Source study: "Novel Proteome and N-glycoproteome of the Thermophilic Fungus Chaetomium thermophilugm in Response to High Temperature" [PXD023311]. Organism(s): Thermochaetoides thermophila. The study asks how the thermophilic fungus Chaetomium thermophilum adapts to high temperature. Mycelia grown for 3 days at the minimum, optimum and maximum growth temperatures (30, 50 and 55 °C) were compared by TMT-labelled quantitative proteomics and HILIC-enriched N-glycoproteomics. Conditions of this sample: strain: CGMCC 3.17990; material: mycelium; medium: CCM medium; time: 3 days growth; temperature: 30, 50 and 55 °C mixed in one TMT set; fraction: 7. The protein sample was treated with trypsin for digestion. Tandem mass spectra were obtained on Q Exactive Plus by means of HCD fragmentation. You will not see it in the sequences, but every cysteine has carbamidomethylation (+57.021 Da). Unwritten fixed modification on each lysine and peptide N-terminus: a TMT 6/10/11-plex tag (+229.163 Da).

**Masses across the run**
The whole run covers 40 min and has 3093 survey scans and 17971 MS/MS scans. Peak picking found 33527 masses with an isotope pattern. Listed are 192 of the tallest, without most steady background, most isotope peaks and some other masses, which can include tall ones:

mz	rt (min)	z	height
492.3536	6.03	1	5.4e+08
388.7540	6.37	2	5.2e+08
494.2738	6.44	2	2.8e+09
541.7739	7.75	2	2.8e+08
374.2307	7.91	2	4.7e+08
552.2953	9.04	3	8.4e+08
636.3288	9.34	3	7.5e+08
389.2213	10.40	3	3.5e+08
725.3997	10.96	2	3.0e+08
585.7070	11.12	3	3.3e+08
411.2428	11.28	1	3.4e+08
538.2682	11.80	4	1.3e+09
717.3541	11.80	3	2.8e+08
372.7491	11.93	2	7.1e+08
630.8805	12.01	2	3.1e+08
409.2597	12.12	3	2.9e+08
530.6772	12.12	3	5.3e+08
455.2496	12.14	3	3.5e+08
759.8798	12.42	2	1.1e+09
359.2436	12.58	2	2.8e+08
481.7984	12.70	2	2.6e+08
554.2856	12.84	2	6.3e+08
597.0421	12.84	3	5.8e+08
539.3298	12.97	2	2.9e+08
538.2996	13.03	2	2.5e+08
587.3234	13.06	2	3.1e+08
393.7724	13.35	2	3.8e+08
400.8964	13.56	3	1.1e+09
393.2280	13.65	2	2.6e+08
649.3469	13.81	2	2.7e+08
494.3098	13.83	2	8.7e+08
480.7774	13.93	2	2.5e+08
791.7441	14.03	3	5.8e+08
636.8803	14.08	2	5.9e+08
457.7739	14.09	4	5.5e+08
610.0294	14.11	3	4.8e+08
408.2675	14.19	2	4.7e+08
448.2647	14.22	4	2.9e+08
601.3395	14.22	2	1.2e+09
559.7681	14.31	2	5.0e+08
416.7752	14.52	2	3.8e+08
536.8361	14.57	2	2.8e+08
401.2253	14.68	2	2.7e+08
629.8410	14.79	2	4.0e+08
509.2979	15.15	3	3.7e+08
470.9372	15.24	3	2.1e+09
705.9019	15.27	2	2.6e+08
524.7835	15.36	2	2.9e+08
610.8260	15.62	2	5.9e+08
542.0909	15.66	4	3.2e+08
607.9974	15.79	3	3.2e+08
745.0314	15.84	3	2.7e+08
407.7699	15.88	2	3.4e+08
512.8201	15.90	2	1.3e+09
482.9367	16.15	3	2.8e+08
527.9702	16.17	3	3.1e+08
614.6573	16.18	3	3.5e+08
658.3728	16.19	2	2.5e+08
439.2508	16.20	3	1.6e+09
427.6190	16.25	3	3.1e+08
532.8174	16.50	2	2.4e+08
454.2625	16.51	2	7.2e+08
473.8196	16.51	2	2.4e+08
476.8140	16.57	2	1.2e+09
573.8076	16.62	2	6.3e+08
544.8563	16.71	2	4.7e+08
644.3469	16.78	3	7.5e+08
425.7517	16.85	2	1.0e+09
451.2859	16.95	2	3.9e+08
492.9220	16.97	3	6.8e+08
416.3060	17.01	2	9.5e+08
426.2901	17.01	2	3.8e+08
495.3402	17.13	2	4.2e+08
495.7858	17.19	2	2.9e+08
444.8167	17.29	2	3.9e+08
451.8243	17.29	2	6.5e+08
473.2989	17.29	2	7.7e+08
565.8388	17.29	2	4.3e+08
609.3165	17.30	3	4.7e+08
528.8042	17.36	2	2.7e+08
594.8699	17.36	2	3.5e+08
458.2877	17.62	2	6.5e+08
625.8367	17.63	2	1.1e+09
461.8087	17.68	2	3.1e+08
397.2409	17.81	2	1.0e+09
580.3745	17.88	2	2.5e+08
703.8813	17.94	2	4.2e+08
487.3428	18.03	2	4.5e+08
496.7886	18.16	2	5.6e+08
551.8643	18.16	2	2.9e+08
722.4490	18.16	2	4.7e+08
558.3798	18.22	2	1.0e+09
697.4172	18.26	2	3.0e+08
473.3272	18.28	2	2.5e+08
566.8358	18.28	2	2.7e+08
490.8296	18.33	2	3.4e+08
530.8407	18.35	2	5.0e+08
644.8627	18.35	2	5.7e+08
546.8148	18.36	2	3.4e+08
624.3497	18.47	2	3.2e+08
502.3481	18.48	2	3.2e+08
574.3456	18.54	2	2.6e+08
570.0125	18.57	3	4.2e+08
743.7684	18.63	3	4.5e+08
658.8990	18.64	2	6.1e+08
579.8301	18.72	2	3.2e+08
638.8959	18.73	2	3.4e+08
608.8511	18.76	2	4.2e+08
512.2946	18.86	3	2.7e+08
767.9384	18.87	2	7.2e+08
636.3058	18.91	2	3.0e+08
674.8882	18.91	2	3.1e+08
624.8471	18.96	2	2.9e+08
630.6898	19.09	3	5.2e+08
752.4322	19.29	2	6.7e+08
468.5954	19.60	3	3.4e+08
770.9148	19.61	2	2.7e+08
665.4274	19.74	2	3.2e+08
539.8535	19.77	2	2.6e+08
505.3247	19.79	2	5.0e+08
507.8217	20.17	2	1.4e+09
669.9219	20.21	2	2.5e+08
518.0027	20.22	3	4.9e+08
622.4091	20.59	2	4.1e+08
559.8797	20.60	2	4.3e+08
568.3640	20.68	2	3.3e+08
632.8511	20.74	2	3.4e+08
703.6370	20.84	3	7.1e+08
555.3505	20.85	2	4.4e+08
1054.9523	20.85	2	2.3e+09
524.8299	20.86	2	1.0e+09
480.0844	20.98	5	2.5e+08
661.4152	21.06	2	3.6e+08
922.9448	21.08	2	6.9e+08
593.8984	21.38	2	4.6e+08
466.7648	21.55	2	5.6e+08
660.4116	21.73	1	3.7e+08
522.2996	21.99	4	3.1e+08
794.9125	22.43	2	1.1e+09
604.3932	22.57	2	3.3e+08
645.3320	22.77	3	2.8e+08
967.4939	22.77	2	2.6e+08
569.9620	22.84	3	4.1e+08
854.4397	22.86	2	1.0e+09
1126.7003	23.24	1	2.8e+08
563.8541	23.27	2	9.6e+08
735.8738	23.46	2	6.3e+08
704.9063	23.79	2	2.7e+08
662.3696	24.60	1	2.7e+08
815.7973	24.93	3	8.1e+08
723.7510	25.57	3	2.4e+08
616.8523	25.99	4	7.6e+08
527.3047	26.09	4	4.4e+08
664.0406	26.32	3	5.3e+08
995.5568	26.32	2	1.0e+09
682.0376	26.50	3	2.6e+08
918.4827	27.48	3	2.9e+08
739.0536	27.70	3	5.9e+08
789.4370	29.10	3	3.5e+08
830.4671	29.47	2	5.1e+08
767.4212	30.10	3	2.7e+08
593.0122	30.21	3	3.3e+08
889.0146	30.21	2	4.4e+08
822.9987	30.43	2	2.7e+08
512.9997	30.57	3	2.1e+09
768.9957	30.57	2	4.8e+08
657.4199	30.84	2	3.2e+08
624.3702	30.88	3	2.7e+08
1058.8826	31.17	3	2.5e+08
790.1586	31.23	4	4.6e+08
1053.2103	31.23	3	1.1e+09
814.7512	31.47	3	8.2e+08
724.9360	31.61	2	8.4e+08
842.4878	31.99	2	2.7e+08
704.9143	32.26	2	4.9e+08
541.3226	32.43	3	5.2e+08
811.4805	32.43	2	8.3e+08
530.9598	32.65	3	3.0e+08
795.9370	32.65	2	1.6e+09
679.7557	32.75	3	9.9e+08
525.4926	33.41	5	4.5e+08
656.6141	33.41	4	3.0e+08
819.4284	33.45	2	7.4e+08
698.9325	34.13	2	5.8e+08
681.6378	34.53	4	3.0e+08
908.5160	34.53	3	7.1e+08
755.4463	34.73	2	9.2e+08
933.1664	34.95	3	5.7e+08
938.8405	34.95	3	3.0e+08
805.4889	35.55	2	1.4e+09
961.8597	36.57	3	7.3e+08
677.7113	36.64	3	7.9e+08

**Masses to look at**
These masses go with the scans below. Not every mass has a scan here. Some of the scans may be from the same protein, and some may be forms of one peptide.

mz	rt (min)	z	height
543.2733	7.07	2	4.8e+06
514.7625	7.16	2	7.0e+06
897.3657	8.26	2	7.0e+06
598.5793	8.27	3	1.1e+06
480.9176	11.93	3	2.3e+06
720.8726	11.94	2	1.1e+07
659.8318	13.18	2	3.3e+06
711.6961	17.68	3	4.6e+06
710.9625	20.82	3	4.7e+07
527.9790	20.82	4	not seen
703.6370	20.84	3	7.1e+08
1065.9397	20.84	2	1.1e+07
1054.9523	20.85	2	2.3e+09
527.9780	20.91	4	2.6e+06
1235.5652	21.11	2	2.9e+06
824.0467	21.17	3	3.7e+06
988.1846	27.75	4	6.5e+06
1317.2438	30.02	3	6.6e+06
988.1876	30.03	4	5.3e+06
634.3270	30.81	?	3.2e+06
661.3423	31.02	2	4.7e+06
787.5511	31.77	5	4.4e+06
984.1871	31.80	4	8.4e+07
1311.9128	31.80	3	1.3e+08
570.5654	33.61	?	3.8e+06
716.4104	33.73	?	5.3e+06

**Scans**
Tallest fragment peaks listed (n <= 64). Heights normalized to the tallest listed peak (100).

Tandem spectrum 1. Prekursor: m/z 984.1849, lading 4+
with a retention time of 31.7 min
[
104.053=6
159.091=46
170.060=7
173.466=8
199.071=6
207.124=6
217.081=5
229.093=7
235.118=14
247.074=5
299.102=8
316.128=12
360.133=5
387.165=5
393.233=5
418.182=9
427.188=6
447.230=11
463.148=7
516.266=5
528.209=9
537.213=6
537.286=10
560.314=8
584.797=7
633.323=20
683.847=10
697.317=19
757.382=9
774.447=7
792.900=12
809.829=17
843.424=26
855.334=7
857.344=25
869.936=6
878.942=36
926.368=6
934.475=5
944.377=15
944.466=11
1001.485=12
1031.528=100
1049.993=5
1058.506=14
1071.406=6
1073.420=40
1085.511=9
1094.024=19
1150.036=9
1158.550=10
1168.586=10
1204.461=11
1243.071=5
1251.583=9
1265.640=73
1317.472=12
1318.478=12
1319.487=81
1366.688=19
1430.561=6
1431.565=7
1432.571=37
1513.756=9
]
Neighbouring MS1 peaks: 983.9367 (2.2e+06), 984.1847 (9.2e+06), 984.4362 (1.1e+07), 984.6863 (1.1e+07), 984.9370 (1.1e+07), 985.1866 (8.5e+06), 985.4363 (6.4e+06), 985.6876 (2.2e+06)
What each peak is: imm. M 104.05 | imm. W 159.09 | internal SE-H2O 199.07 | internal PH-CO 207.12 | internal SE 217.08 | internal NN 229.09 | internal PH 235.12 | internal MD 247.07 | internal WE 316.13 | internal NNM 360.13 | internal WEA 387.17 | b1 393.23 | y4 447.23 | internal SEMD 463.15 | y9 2+ 516.27 | b3 537.29 | y5 560.31 | y10 2+ 584.80 | y11 2+ 633.32 | y12 2+ 683.85 | b4 697.32 | y13 2+ 757.38 | y7 774.45 | y14 2+ 792.90 | y15 2+ 843.42 | b5 857.34 | y16-H2O 2+ 869.94 | y16 2+ 878.94 | b6-H2O 926.37 | y8 934.48 | b6 944.38 | y17 2+ 944.47 | y18 2+ 1001.49 | y9 1031.53 | y19-NH3 2+ 1049.99 | y19 2+ 1058.51 | b7 1073.42 | y20-NH3 2+ 1085.51 | y20 2+ 1094.02 | y21-NH3 2+ 1150.04 | y21 2+ 1158.55 | y10 1168.59 | b8 1204.46 | y22-NH3 2+ 1243.07 | y22 2+ 1251.58 | y11 1265.64 | b9 1319.49 | y12 1366.69 | b10 1432.57 | y13 1513.76
Candidate: YGSCCSEMDIWEANNMATAFTPHPCTIIGQSR (prob. 99%)

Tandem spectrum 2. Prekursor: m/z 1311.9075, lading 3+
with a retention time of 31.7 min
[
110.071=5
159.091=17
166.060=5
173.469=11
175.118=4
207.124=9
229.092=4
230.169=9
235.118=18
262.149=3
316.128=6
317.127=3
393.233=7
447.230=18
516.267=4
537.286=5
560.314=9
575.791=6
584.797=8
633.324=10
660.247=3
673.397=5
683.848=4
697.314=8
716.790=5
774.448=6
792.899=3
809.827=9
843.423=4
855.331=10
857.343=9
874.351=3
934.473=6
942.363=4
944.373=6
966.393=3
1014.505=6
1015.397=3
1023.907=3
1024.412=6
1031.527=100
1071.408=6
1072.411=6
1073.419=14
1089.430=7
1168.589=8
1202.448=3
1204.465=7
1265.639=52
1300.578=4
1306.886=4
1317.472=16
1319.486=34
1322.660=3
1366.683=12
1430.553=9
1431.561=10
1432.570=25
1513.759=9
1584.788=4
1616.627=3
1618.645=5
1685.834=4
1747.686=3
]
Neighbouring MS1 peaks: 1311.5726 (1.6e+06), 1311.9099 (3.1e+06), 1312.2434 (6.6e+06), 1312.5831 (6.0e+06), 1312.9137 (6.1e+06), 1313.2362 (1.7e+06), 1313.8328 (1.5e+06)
Same neutral mass as scan 1, at another charge and at about the same time. The peaks in common include that scan's y10 2+, y11, y11 2+, y12, y12 2+, y13, y14 2+ and y15 2+.
What each peak is: imm. H 110.07 | imm. W 159.09 | y1 175.12 | internal PH-CO 207.12 | internal NN 229.09 | tag ion 230.17 | internal PH 235.12 | y2 262.15 | internal WE 316.13 | internal NMA 317.13 | b1 393.23 | y4 447.23 | y9 2+ 516.27 | b3 537.29 | y5 560.31 | y10-H2O 2+ 575.79 | y10 2+ 584.80 | y11 2+ 633.32 | y6 673.40 | y12 2+ 683.85 | b4 697.31 | y7 774.45 | y14 2+ 792.90 | y15 2+ 843.42 | b5 857.34 | y8 934.47 | b6 944.37 | y9-NH3 1014.51 | y9 1031.53 | b7 1073.42 | y10 1168.59 | b8 1204.47 | y11 1265.64 | b9 1319.49 | y12 1366.68 | b10 1432.57 | y13 1513.76 | y14 1584.79 | b11 1618.65 | y15 1685.83 | b12 1747.69
Candidate: YGSCCSEMDIWEANNMATAFTPHPCTIIGQSR (prob. 99%)

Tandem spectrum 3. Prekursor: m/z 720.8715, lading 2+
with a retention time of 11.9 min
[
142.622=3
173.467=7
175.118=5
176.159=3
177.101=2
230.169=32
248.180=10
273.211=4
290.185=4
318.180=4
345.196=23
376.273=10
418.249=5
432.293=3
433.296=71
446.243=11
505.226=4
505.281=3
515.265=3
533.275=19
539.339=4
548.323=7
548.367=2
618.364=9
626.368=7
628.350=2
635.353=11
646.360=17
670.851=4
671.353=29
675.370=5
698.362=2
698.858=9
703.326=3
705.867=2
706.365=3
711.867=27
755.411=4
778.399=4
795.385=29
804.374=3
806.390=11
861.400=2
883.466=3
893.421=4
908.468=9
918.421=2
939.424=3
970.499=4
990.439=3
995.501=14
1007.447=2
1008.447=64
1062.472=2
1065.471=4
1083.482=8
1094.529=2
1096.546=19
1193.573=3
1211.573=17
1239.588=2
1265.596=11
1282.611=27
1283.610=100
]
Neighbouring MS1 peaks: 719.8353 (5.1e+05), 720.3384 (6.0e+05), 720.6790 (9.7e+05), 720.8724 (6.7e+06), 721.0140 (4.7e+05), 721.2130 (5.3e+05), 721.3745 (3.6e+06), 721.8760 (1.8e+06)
What each peak is: tag ion 230.17 | y4 2+ 318.18 | b1 345.20 | y1 376.27 | a2 418.25 | y2 433.30 | b2 446.24 | a3 505.28 | b3-H2O 515.27 | b3 533.28 | y3 548.32 | a4 618.36 | b4-H2O 628.35 | y4 635.35 | b4 646.36 | p-H2O 2+ 711.87 | a5 778.40 | y5 795.39 | b5 806.39 | b6 893.42 | y6 908.47 | b7-H2O 990.44 | y7 995.50 | b7 1008.45 | b8 1065.47 | y8 1096.55
Candidate: DTSICSDGK (prob. 99%)

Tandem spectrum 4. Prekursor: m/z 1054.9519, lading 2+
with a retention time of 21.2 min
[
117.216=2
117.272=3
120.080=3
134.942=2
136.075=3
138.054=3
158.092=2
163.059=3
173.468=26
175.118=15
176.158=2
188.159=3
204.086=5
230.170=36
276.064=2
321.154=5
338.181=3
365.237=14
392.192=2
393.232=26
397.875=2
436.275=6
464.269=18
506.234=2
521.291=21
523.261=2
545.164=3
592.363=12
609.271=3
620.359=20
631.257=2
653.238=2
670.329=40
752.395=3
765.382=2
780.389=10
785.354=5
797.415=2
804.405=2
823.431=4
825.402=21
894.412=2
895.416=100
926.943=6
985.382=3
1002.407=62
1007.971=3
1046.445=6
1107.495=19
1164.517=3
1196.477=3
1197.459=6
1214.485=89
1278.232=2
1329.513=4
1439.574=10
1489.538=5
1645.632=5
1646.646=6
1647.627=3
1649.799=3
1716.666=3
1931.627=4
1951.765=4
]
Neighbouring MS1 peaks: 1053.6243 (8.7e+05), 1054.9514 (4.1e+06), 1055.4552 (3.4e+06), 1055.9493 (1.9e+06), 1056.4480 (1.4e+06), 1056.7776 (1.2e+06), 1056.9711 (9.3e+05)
What each peak is: imm. F 120.08 | imm. Y 136.08 | y1-NH3 158.09 | y1 175.12 | tag ion 230.17 | internal CD 276.06 | y2-NH3 321.15 | y2 338.18 | a1 365.24 | y3-NH3 392.19 | b1 393.23 | a2 436.28 | b2 464.27 | y4-NH3 506.23 | b3 521.29 | y4 523.26 | internal PDGCD 545.16 | a4 592.36 | b4 620.36 | y5 670.33 | a5 752.40 | b5 780.39 | y6 785.35 | b6 895.42 | y8-NH3 985.38 | y8 1002.41 | p-NH3 2+ 1046.45 | b8 1107.50 | b9 1164.52 | y10-H2O 1196.48 | y10-NH3 1197.46 | y10 1214.49 | y11 1329.51 | b11 1439.57 | y12 1489.54 | y14 1645.63 | y14 iso1 1646.65 | y15 1716.67
Candidate: YAGVCDPDGCDFNAYR (prob. 99%)

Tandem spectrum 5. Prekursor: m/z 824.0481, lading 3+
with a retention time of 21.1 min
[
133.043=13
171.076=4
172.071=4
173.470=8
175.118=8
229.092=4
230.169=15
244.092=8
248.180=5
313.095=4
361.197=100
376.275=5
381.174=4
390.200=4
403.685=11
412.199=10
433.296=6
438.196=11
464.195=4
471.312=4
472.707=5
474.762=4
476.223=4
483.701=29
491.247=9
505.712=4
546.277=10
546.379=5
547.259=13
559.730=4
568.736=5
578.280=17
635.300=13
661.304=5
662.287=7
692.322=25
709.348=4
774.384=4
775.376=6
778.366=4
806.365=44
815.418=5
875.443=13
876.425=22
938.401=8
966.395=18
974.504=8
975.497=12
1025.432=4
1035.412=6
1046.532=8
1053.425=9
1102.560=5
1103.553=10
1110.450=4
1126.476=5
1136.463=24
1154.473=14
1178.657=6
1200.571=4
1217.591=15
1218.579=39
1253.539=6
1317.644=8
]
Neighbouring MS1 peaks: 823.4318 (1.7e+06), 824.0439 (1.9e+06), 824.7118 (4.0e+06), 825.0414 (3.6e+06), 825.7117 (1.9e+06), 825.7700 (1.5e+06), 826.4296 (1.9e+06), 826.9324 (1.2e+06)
What each peak is: imm. C(cam) 133.04 | internal GN 172.07 | y1 175.12 | internal GGN 229.09 | tag ion 230.17 | y2 361.20 | b1 390.20 | y3 476.22 | b2 491.25 | y4 547.26 | b3 578.28 | b4 635.30 | y5 662.29 | b5 692.32 | y6 775.38 | a6 778.37 | b6 806.37 | y7 876.43 | a7 938.40 | b7 966.40 | a8 1025.43 | b8-H2O 1035.41 | y9 1046.53 | b8 1053.43 | y10 1103.55 | a9 1126.48 | b9-H2O 1136.46 | b9 1154.47 | y11-NH3 1200.57 | y11 1217.59 | b10 1253.54
Candidate: CTSGGNCSTVNGAVTIDAN(+0.98)WR (prob. 98%)

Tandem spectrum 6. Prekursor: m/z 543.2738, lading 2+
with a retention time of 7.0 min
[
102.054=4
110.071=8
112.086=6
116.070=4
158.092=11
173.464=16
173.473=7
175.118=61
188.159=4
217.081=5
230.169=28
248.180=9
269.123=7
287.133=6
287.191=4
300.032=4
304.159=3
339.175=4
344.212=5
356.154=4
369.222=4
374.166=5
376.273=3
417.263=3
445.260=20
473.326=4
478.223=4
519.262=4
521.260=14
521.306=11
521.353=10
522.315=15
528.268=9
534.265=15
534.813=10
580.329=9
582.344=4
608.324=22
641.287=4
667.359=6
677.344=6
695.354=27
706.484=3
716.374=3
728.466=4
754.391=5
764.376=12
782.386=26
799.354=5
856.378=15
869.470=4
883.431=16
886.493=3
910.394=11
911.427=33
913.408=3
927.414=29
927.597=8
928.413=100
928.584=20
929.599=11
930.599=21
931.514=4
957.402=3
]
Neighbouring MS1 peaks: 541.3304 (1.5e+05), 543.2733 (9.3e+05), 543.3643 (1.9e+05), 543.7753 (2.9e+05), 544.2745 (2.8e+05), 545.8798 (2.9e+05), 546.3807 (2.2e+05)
What each peak is: imm. E 102.05 | imm. R-NH3 112.09 | y1-NH3 158.09 | y1 175.12 | tag ion 230.17 | y2-NH3 287.13 | b1 287.19 | y2 304.16 | b2 344.21 | y3-NH3 374.17 | a3 417.26 | b3 445.26 | y4 478.22 | p-H2O 2+ 534.27 | a4 580.33 | b4 608.32 | y5 641.29 | a5 667.36 | b5-H2O 677.34 | b5 695.35 | a6 754.39 | b6-H2O 764.38 | b6 782.39 | y7 799.35 | a7 883.43 | b7 911.43
Candidate: GGTYSSER (prob. 99%)

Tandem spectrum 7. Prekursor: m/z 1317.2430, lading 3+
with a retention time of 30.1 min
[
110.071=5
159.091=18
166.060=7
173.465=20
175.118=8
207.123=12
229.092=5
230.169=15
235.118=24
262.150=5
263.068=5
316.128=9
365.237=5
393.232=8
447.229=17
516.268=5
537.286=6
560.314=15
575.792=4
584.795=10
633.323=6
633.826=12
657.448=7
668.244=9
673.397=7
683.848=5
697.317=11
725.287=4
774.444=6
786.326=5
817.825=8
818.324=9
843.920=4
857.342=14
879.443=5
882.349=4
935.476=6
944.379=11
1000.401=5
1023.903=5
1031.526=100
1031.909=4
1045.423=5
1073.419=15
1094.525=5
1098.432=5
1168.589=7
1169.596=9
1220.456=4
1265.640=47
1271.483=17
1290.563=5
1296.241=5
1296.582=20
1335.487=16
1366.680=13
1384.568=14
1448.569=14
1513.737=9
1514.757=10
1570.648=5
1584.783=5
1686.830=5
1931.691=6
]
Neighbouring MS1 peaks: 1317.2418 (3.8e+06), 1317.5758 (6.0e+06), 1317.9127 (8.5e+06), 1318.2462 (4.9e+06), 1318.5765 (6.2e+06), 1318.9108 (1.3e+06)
Against scan 1, this peptide measures about 16.00 Da heavier. Shared peaks include scan 1's y9 2+, y10, y10 2+, y11, y11 2+, y12, y12 2+ and y13. Shifted by that mass: that scan's b8 to 1220.46, b9 to 1335.49, b10 to 1448.57.
What each peak is: imm. H 110.07 | imm. W 159.09 | y1 175.12 | internal PH-CO 207.12 | internal NN 229.09 | tag ion 230.17 | internal PH 235.12 | y2 262.15 | internal M(+15.99)D 263.07 | internal WE 316.13 | a1 365.24 | b1 393.23 | y4 447.23 | y9 2+ 516.27 | b3 537.29 | y5 560.31 | y10-H2O 2+ 575.79 | y10 2+ 584.80 | y11 2+ 633.32 | y6 673.40 | y12 2+ 683.85 | b4 697.32 | y7 774.44 | b5 857.34 | b6 944.38 | y9 1031.53 | a7 1045.42 | b7 1073.42 | y10 1168.59 | y10 iso1 1169.60 | b8 1220.46 | y11 1265.64 | b9-CH4SO 1271.48 | b9 1335.49 | y12 1366.68 | b10-CH4SO 1384.57 | b10 1448.57 | y13 1513.74 | b11-CH4SO 1570.65 | y14 1584.78
Candidate: YGSCCSEM(+15.99)DIWEANNMATAFTPHPCTIIGQSR (prob. 99%)

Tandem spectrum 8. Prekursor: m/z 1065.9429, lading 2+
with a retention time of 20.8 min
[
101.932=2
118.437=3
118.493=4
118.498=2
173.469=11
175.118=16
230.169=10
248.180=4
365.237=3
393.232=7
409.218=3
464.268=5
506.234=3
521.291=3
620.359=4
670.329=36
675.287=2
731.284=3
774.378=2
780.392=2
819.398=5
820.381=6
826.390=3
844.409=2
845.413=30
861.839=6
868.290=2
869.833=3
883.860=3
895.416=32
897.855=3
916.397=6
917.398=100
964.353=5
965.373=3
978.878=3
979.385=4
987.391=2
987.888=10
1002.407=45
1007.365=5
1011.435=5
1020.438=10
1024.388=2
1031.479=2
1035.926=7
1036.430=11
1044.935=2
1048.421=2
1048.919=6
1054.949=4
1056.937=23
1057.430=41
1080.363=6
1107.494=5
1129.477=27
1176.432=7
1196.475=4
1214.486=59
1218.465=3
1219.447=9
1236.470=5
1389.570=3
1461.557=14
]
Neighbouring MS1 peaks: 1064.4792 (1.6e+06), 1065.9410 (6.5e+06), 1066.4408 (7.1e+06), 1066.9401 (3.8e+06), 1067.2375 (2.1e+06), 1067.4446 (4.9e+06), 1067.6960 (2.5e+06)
Against scan 4, this peptide measures about 21.98 Da heavier. Shared peaks include scan 4's b2, b3, b4, b5, y1, y5, y8 and y10. Moved by the same mass: scan 4's b6 to 917.40, b8 to 1129.48, b11 to 1461.56.
What each peak is: y1 175.12 | tag ion 230.17 | a1 365.24 | b1 393.23 | y3 409.22 | b2 464.27 | y4-NH3 506.23 | b3 521.29 | b4 620.36 | y5 670.33 | b5 780.39 | y15 2+ 869.83 | b6 917.40 | y8 1002.41 | p-H2O 2+ 1056.94 | p-NH3 2+ 1057.43 | b8 1129.48 | y10-H2O 1196.48 | y10 1214.49 | b11 1461.56
Candidate: YAGVCDPDGCDFNAYR with a sodium ion in place of a proton (+21.982 Da); the site is not settled (prob. 90%)

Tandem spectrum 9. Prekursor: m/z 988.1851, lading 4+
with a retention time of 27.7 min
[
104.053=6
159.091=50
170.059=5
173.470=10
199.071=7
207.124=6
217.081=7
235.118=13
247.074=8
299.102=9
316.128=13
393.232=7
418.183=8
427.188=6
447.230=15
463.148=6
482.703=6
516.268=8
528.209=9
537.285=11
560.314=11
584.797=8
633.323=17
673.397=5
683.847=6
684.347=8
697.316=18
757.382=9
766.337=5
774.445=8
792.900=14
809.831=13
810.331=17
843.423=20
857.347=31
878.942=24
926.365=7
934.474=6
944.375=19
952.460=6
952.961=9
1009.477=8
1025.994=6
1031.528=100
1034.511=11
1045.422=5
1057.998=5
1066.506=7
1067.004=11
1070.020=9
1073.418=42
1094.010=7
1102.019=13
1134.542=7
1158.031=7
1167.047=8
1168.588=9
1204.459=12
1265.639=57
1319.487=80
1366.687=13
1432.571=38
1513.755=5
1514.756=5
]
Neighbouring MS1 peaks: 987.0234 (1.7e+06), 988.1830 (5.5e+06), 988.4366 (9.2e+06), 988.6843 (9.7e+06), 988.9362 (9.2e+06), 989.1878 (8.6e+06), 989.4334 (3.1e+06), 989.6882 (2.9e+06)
The same neutral mass as scan 7, at another charge, but 2 min earlier. A modification may sit on another residue here, which would move the fragments between the two sites. Shared peaks include scan 7's y9 2+, y10, y10 2+, y11, y11 2+, y12, y12 2+ and y13.
What each peak is: imm. M 104.05 | imm. W 159.09 | internal SE-H2O 199.07 | internal PH-CO 207.12 | internal SE 217.08 | internal PH 235.12 | internal MD 247.07 | internal WE 316.13 | b1 393.23 | y4 447.23 | internal SEMD 463.15 | y9 2+ 516.27 | b3 537.29 | y5 560.31 | y10 2+ 584.80 | y11 2+ 633.32 | y6 673.40 | y12 2+ 683.85 | y12 2+ iso1 684.35 | b4 697.32 | y13 2+ 757.38 | y7 774.45 | y14 2+ 792.90 | y15 2+ 843.42 | b5 857.35 | y16 2+ 878.94 | b6-H2O 926.37 | y8 934.47 | b6 944.38 | y17 2+ 952.46 | y17 2+ iso1 952.96 | y18 2+ 1009.48 | y9 1031.53 | a7 1045.42 | y19 2+ 1066.51 | y19 2+ iso1 1067.00 | y20-CH4SO 2+ 1070.02 | b7 1073.42 | y20 2+ 1102.02 | y21-NH3 2+ 1158.03 | y10 1168.59 | b8 1204.46 | y11 1265.64 | b9 1319.49 | y12 1366.69 | b10 1432.57 | y13 1513.76 | y13 iso1 1514.76
Candidate: YGSCCSEMDIWEANNM(+15.99)ATAFTPHPCTIIGQSR (prob. 99%)

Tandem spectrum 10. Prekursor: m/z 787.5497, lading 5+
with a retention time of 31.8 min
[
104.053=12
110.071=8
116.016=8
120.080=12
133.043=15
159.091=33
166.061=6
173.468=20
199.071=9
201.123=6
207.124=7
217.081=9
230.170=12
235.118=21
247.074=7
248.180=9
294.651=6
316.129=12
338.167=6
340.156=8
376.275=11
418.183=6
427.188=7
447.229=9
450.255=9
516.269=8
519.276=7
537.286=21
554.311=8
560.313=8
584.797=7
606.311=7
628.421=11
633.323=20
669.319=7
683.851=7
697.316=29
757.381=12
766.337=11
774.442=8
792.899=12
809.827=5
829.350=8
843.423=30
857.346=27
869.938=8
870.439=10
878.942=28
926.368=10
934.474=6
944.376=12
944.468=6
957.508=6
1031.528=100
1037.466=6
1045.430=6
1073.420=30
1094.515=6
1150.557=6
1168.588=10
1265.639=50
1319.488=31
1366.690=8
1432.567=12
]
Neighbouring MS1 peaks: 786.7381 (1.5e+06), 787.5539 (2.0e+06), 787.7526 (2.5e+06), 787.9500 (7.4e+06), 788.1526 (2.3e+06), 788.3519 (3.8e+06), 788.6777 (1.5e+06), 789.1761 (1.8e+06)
The same neutral mass as scan 1, in a different charge state and at about the same time. The peaks in common include scan 1's y11 2+, y12, y12 2+, y13 2+, y14 2+, y15 2+, y16 2+ and y17 2+.
What each peak is: imm. M 104.05 | imm. H 110.07 | imm. F 120.08 | imm. C(cam) 133.04 | imm. W 159.09 | internal SE-H2O 199.07 | internal PH-CO 207.12 | internal SE 217.08 | tag ion 230.17 | internal PH 235.12 | internal MD 247.07 | internal WE 316.13 | y4 447.23 | b2 450.26 | y9 2+ 516.27 | b3-H2O 519.28 | b3 537.29 | y5 560.31 | y10 2+ 584.80 | y11 2+ 633.32 | a4 669.32 | y12 2+ 683.85 | b4 697.32 | y13 2+ 757.38 | y7 774.44 | y14 2+ 792.90 | a5 829.35 | y15 2+ 843.42 | b5 857.35 | y16-H2O 2+ 869.94 | y16-H2O 2+ iso1 870.44 | y16 2+ 878.94 | b6-H2O 926.37 | y8 934.47 | b6 944.38 | y17 2+ 944.47 | y9 1031.53 | a7 1045.43 | b7 1073.42 | y10 1168.59 | y11 1265.64 | b9 1319.49 | y12 1366.69 | b10 1432.57
Candidate: YGSCCSEMDIWEANNMATAFTPHPCTIIGQSR (prob. 99%)

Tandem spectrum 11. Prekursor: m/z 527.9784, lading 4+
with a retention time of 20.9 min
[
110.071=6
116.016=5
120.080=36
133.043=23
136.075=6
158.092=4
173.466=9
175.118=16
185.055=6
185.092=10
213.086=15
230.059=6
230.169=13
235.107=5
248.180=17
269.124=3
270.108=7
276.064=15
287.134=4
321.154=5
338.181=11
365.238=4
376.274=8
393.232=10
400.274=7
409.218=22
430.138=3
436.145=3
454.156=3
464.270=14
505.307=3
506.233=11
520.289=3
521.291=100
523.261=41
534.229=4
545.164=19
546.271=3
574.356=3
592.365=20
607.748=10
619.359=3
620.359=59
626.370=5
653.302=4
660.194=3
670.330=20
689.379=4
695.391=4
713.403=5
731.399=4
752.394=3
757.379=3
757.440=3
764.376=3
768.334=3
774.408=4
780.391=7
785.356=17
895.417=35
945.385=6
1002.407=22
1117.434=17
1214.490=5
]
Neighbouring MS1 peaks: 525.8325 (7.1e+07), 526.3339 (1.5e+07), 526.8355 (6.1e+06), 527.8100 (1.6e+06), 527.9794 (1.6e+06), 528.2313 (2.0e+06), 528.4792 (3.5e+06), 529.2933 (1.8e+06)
Same neutral mass as scan 4, at another charge and at about the same time. The peaks in common include scan 4's b6, y1, y2, y4, y5, y6, y8 and y10.
What each peak is: imm. F 120.08 | imm. C(cam) 133.04 | imm. Y 136.08 | y1-NH3 158.09 | y1 175.12 | internal DP-CO 185.09 | internal DP 213.09 | tag ion 230.17 | internal AY 235.11 | internal PDG 270.11 | internal CD 276.06 | y2-NH3 321.15 | y2 338.18 | a1 365.24 | b1 393.23 | y3 409.22 | internal PDGC 430.14 | b2 464.27 | y4-NH3 506.23 | b3 521.29 | y4 523.26 | internal PDGCD 545.16 | a4 592.37 | y10 2+ 607.75 | b4 620.36 | y5-NH3 653.30 | y5 670.33 | a5 752.39 | y6-NH3 768.33 | b5 780.39 | y6 785.36 | b6 895.42 | y7 945.39 | y8 1002.41 | y9 1117.43 | y10 1214.49
Candidate: YAGVCDPDGCDFNAYR (prob. 99%)

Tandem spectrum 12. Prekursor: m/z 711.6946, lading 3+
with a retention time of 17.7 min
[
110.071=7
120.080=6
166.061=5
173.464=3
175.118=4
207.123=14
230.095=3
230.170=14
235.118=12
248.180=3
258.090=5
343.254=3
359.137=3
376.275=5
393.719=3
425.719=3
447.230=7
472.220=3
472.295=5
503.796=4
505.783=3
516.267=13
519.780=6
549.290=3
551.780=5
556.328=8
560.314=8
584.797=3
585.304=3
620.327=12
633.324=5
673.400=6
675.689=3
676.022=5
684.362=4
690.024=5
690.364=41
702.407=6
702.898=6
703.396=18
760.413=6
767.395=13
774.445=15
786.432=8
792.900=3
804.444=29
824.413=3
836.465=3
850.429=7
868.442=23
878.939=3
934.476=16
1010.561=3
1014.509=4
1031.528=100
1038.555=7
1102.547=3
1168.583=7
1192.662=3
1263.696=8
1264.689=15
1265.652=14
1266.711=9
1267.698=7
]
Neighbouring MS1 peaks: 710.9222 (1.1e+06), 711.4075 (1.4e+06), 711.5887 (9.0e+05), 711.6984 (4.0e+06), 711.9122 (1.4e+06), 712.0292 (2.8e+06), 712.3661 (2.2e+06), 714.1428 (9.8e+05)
Compared with scan 7, this peptide measures about 1816.65 Da lighter. The peaks in common include that scan's y5, y6, y7, y9, y9 2+, y10, y10 2+ and y11 2+.
What each peak is: imm. H 110.07 | imm. F 120.08 | y1 175.12 | internal PH-CO 207.12 | internal PC-CO 230.10 | tag ion 230.17 | internal PH 235.12 | internal PC 258.09 | internal PCT 359.14 | y4 447.23 | internal PCTI 472.22 | y9 2+ 516.27 | b3 549.29 | b8 2+ 551.78 | b4-CH4SO 556.33 | y5 560.31 | y10 2+ 584.80 | internal PCTII 585.30 | b4 620.33 | y11 2+ 633.32 | y6 673.40 | p-CH4SO 3+ 690.36 | b5-CH4SO 703.40 | b5 767.40 | y7 774.45 | y14 2+ 792.90 | b6-CH4SO 804.44 | b6-H2O 850.43 | b6 868.44 | y16 2+ 878.94 | y8 934.48 | y9-NH3 1014.51 | y9 1031.53 | b8-CH4SO 1038.56 | b8 1102.55 | y10 1168.58
Candidate: M(+15.99)ATAFTPHPCTIIGQSR (prob. 99%)

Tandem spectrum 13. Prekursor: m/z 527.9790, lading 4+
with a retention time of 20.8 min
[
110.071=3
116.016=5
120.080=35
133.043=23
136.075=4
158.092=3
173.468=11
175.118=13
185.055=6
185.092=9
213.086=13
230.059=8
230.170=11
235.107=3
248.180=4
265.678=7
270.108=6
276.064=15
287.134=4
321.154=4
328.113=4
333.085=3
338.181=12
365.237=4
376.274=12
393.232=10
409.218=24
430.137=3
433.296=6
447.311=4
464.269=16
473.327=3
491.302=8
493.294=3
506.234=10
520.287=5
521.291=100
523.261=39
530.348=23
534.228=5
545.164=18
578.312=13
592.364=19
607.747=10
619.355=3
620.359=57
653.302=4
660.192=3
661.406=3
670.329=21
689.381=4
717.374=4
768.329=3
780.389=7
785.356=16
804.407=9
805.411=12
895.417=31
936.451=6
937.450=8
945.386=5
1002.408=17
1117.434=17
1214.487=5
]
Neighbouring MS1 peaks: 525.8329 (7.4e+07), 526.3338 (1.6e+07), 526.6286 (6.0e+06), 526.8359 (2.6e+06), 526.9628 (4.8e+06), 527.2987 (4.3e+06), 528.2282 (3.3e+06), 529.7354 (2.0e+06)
Same neutral mass as scan 4, at another charge and at about the same time. Recurring here: scan 4's b6, y1, y2, y4, y5, y6, y8 and y10.
What each peak is: imm. F 120.08 | imm. C(cam) 133.04 | imm. Y 136.08 | y1-NH3 158.09 | y1 175.12 | internal DP-CO 185.09 | internal DP 213.09 | tag ion 230.17 | internal AY 235.11 | internal PDG 270.11 | internal CD 276.06 | y2-NH3 321.15 | internal DPD 328.11 | internal DGC 333.09 | y2 338.18 | a1 365.24 | b1 393.23 | y3 409.22 | internal PDGC 430.14 | b2 464.27 | a3 493.29 | y4-NH3 506.23 | b3 521.29 | y4 523.26 | internal PDGCD 545.16 | a4 592.36 | y10 2+ 607.75 | b4 620.36 | y5-NH3 653.30 | y5 670.33 | y6-NH3 768.33 | b5 780.39 | y6 785.36 | b6 895.42 | y7 945.39 | y8 1002.41 | y9 1117.43 | y10 1214.49
Candidate: YAGVCDPDGCDFNAYR (prob. 99%)

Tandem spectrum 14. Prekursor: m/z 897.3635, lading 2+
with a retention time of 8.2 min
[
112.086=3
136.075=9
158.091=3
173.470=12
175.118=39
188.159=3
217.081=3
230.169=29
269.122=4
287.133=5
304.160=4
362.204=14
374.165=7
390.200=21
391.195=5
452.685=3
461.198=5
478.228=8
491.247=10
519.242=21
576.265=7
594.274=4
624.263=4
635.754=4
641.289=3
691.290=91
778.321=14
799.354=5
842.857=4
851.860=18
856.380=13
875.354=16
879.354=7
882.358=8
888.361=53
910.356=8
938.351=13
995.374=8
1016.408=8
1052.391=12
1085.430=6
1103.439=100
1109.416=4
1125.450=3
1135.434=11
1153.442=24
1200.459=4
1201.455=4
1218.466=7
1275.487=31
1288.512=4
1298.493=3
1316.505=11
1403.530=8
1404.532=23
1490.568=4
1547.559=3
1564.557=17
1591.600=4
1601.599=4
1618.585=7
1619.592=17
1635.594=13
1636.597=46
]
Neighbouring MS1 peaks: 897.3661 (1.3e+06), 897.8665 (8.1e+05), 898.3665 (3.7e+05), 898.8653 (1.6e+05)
Against scan 6, this peptide measures about 708.18 Da heavier. Shared peaks include that scan's y1, y2, y4, y5 and y7. Shifted by that mass: scan 6's b1 to 995.37 (b7 here), b2 to 1052.39 (b8 here), b3 to 1153.44 (b9 here), b4 to 1316.51 (b10 here), b5 to 1403.53 (b11 here).
What each peak is: imm. R-NH3 112.09 | imm. Y 136.08 | y1-NH3 158.09 | y1 175.12 | internal SE 217.08 | tag ion 230.17 | y2-NH3 287.13 | y2 304.16 | a1 362.20 | y3-NH3 374.17 | b1 390.20 | y3 391.20 | y4-NH3 461.20 | y4 478.23 | a2 491.25 | b2 519.24 | b3 576.27 | y5-NH3 624.26 | y5 641.29 | b4 691.29 | b5 778.32 | y7 799.35 | y8 856.38 | p-H2O 2+ 888.36 | a6 910.36 | b6 938.35 | b7 995.37 | y9 1016.41 | b8 1052.39 | y10-H2O 1085.43 | y10 1103.44 | a9 1125.45 | b9-H2O 1135.43 | b9 1153.44 | y11-H2O 1200.46 | y11-H2O iso1 1201.46 | y11 1218.47 | y12 1275.49 | a10 1288.51 | b10-H2O 1298.49 | b10 1316.51 | b11 1403.53 | y13 1404.53 | b12 1490.57 | b13-H2O 1601.60
Candidate: CEGN(+0.98)SCGGTYSSER (prob. 99%)

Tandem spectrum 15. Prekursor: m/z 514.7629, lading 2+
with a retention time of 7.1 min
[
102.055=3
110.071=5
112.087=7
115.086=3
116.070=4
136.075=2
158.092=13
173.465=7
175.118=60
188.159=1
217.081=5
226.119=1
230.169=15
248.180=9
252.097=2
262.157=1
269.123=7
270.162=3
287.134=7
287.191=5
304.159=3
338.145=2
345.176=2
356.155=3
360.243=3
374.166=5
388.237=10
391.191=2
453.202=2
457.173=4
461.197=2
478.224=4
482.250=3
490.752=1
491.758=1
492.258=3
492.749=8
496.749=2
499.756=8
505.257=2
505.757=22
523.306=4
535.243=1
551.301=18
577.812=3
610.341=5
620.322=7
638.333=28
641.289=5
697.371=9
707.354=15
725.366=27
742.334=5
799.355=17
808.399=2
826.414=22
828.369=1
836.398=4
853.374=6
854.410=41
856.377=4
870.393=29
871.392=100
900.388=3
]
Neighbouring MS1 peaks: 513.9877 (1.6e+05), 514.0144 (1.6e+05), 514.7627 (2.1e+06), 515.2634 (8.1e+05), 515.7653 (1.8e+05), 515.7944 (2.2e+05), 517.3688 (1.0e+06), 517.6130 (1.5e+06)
Compared with scan 6, the neutral mass is about 57.02 Da lighter. The peaks in common include scan 6's b1, y1, y2, y4 and y5. Moved by the same mass: scan 6's b3 to 388.24 (b2 here), b4 to 551.30 (b3 here), b5 to 638.33 (b4 here), b6 to 725.37 (b5 here), b7 to 854.41 (b6 here).
What each peak is: imm. E 102.06 | imm. R-NH3 112.09 | imm. Y 136.08 | y1-NH3 158.09 | y1 175.12 | internal SE 217.08 | tag ion 230.17 | y2-NH3 287.13 | b1 287.19 | y2 304.16 | a2 360.24 | y3-NH3 374.17 | b2 388.24 | y3 391.19 | y4-NH3 461.20 | y4 478.22 | p-H2O 2+ 505.76 | a3 523.31 | b3 551.30 | a4 610.34 | b4-H2O 620.32 | b4 638.33 | y5 641.29 | a5 697.37 | b5-H2O 707.35 | b5 725.37 | y6 742.33 | a6 826.41 | b6-H2O 836.40 | b6 854.41
Candidate: GTYSSER (prob. 99%)

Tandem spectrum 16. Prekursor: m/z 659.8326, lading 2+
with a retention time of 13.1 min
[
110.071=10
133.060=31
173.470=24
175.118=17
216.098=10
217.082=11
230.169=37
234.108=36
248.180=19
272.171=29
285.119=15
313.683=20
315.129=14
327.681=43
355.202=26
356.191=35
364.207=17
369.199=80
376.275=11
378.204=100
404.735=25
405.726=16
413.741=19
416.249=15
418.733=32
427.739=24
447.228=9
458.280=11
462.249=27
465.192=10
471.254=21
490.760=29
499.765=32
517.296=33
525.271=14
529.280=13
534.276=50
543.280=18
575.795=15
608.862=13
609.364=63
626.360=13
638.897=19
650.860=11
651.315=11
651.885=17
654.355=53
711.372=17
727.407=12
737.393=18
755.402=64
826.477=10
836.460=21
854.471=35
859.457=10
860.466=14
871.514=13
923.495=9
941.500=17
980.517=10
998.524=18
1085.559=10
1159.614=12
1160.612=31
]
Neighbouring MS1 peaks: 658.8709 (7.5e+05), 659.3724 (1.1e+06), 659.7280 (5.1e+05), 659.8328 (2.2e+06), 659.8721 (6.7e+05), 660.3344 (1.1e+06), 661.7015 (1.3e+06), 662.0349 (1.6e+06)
What each peak is: imm. H 110.07 | y1 133.06 | y2-H2O 216.10 | y2-NH3 217.08 | tag ion 230.17 | y2 234.11 | b1 416.25 | b5-H2O 2+ 418.73 | b5 2+ 427.74 | b6-H2O 2+ 462.25 | y5 465.19 | b6 2+ 471.25 | b7-H2O 2+ 490.76 | b7 2+ 499.77 | b2 517.30 | b8-H2O 2+ 534.28 | b8 2+ 543.28 | a3 626.36 | p-NH3 2+ 651.32 | b3 654.36 | a4 727.41 | b4-H2O 737.39 | b4 755.40 | a5 826.48 | b5-H2O 836.46 | b5 854.47 | b6-H2O 923.50 | b6 941.50 | b7-H2O 980.52 | b7 998.52 | b8 1085.56
Candidate: WTHTVSGSTN (prob. 99%)

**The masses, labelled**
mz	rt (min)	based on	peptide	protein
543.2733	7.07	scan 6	GGTYSSER	Glucanase (G0S477)
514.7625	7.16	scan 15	GTYSSER	Glucanase (G0S477)
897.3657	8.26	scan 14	CEGN(+0.98)SCGGTYSSER	Glucanase (G0S477)
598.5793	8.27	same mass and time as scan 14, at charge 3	CEGN(+0.98)SCGGTYSSER	Glucanase (G0S477)
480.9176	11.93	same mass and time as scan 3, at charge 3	DTSICSDGK	Glucanase (G0S477)
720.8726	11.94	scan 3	DTSICSDGK	Glucanase (G0S477)
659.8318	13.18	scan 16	WTHTVSGSTN	Glucanase (G0S477)
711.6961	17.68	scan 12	M(+15.99)ATAFTPHPCTIIGQSR	Glucanase (G0S477)
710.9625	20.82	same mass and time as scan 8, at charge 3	YAGVCDPDGCDFNAYR, carrying a sodium ion in place of a proton (+21.982 Da) at an undetermined site	Glucanase (G0S477)
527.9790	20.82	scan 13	YAGVCDPDGCDFNAYR	Glucanase (G0S477)
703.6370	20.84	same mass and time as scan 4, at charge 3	YAGVCDPDGCDFNAYR	Glucanase (G0S477)
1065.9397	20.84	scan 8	YAGVCDPDGCDFNAYR plus a sodium ion in place of a proton (+21.982 Da), site not determined	Glucanase (G0S477)
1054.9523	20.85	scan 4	YAGVCDPDGCDFNAYR	Glucanase (G0S477)
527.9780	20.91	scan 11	YAGVCDPDGCDFNAYR	Glucanase (G0S477)
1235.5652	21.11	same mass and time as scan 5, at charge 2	CTSGGNCSTVNGAVTIDAN(+0.98)WR	Glucanase (G0S477)
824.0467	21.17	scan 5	CTSGGNCSTVNGAVTIDAN(+0.98)WR	Glucanase (G0S477)
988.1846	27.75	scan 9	YGSCCSEMDIWEANNM(+15.99)ATAFTPHPCTIIGQSR	Glucanase (G0S477)
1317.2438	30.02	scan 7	YGSCCSEM(+15.99)DIWEANNMATAFTPHPCTIIGQSR	Glucanase (G0S477)
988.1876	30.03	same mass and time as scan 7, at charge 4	YGSCCSEM(+15.99)DIWEANNMATAFTPHPCTIIGQSR	Glucanase (G0S477)
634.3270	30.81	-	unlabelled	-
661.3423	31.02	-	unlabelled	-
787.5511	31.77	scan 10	YGSCCSEMDIWEANNMATAFTPHPCTIIGQSR	Glucanase (G0S477)
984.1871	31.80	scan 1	YGSCCSEMDIWEANNMATAFTPHPCTIIGQSR	Glucanase (G0S477)
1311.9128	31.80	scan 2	YGSCCSEMDIWEANNMATAFTPHPCTIIGQSR	Glucanase (G0S477)
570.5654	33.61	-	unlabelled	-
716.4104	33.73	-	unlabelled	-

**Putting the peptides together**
- Scans 1, 2, 3, 4, 5, 6, 7, 8, 9, 10, 11, 12, 13, 14, 15 and 16: 9 peptides of Glucanase (CTHT_0031000, G0S477, Chaetomium thermophilum). These scans cover residues 37-67, 75-83 and 225-286 of its 530 residues.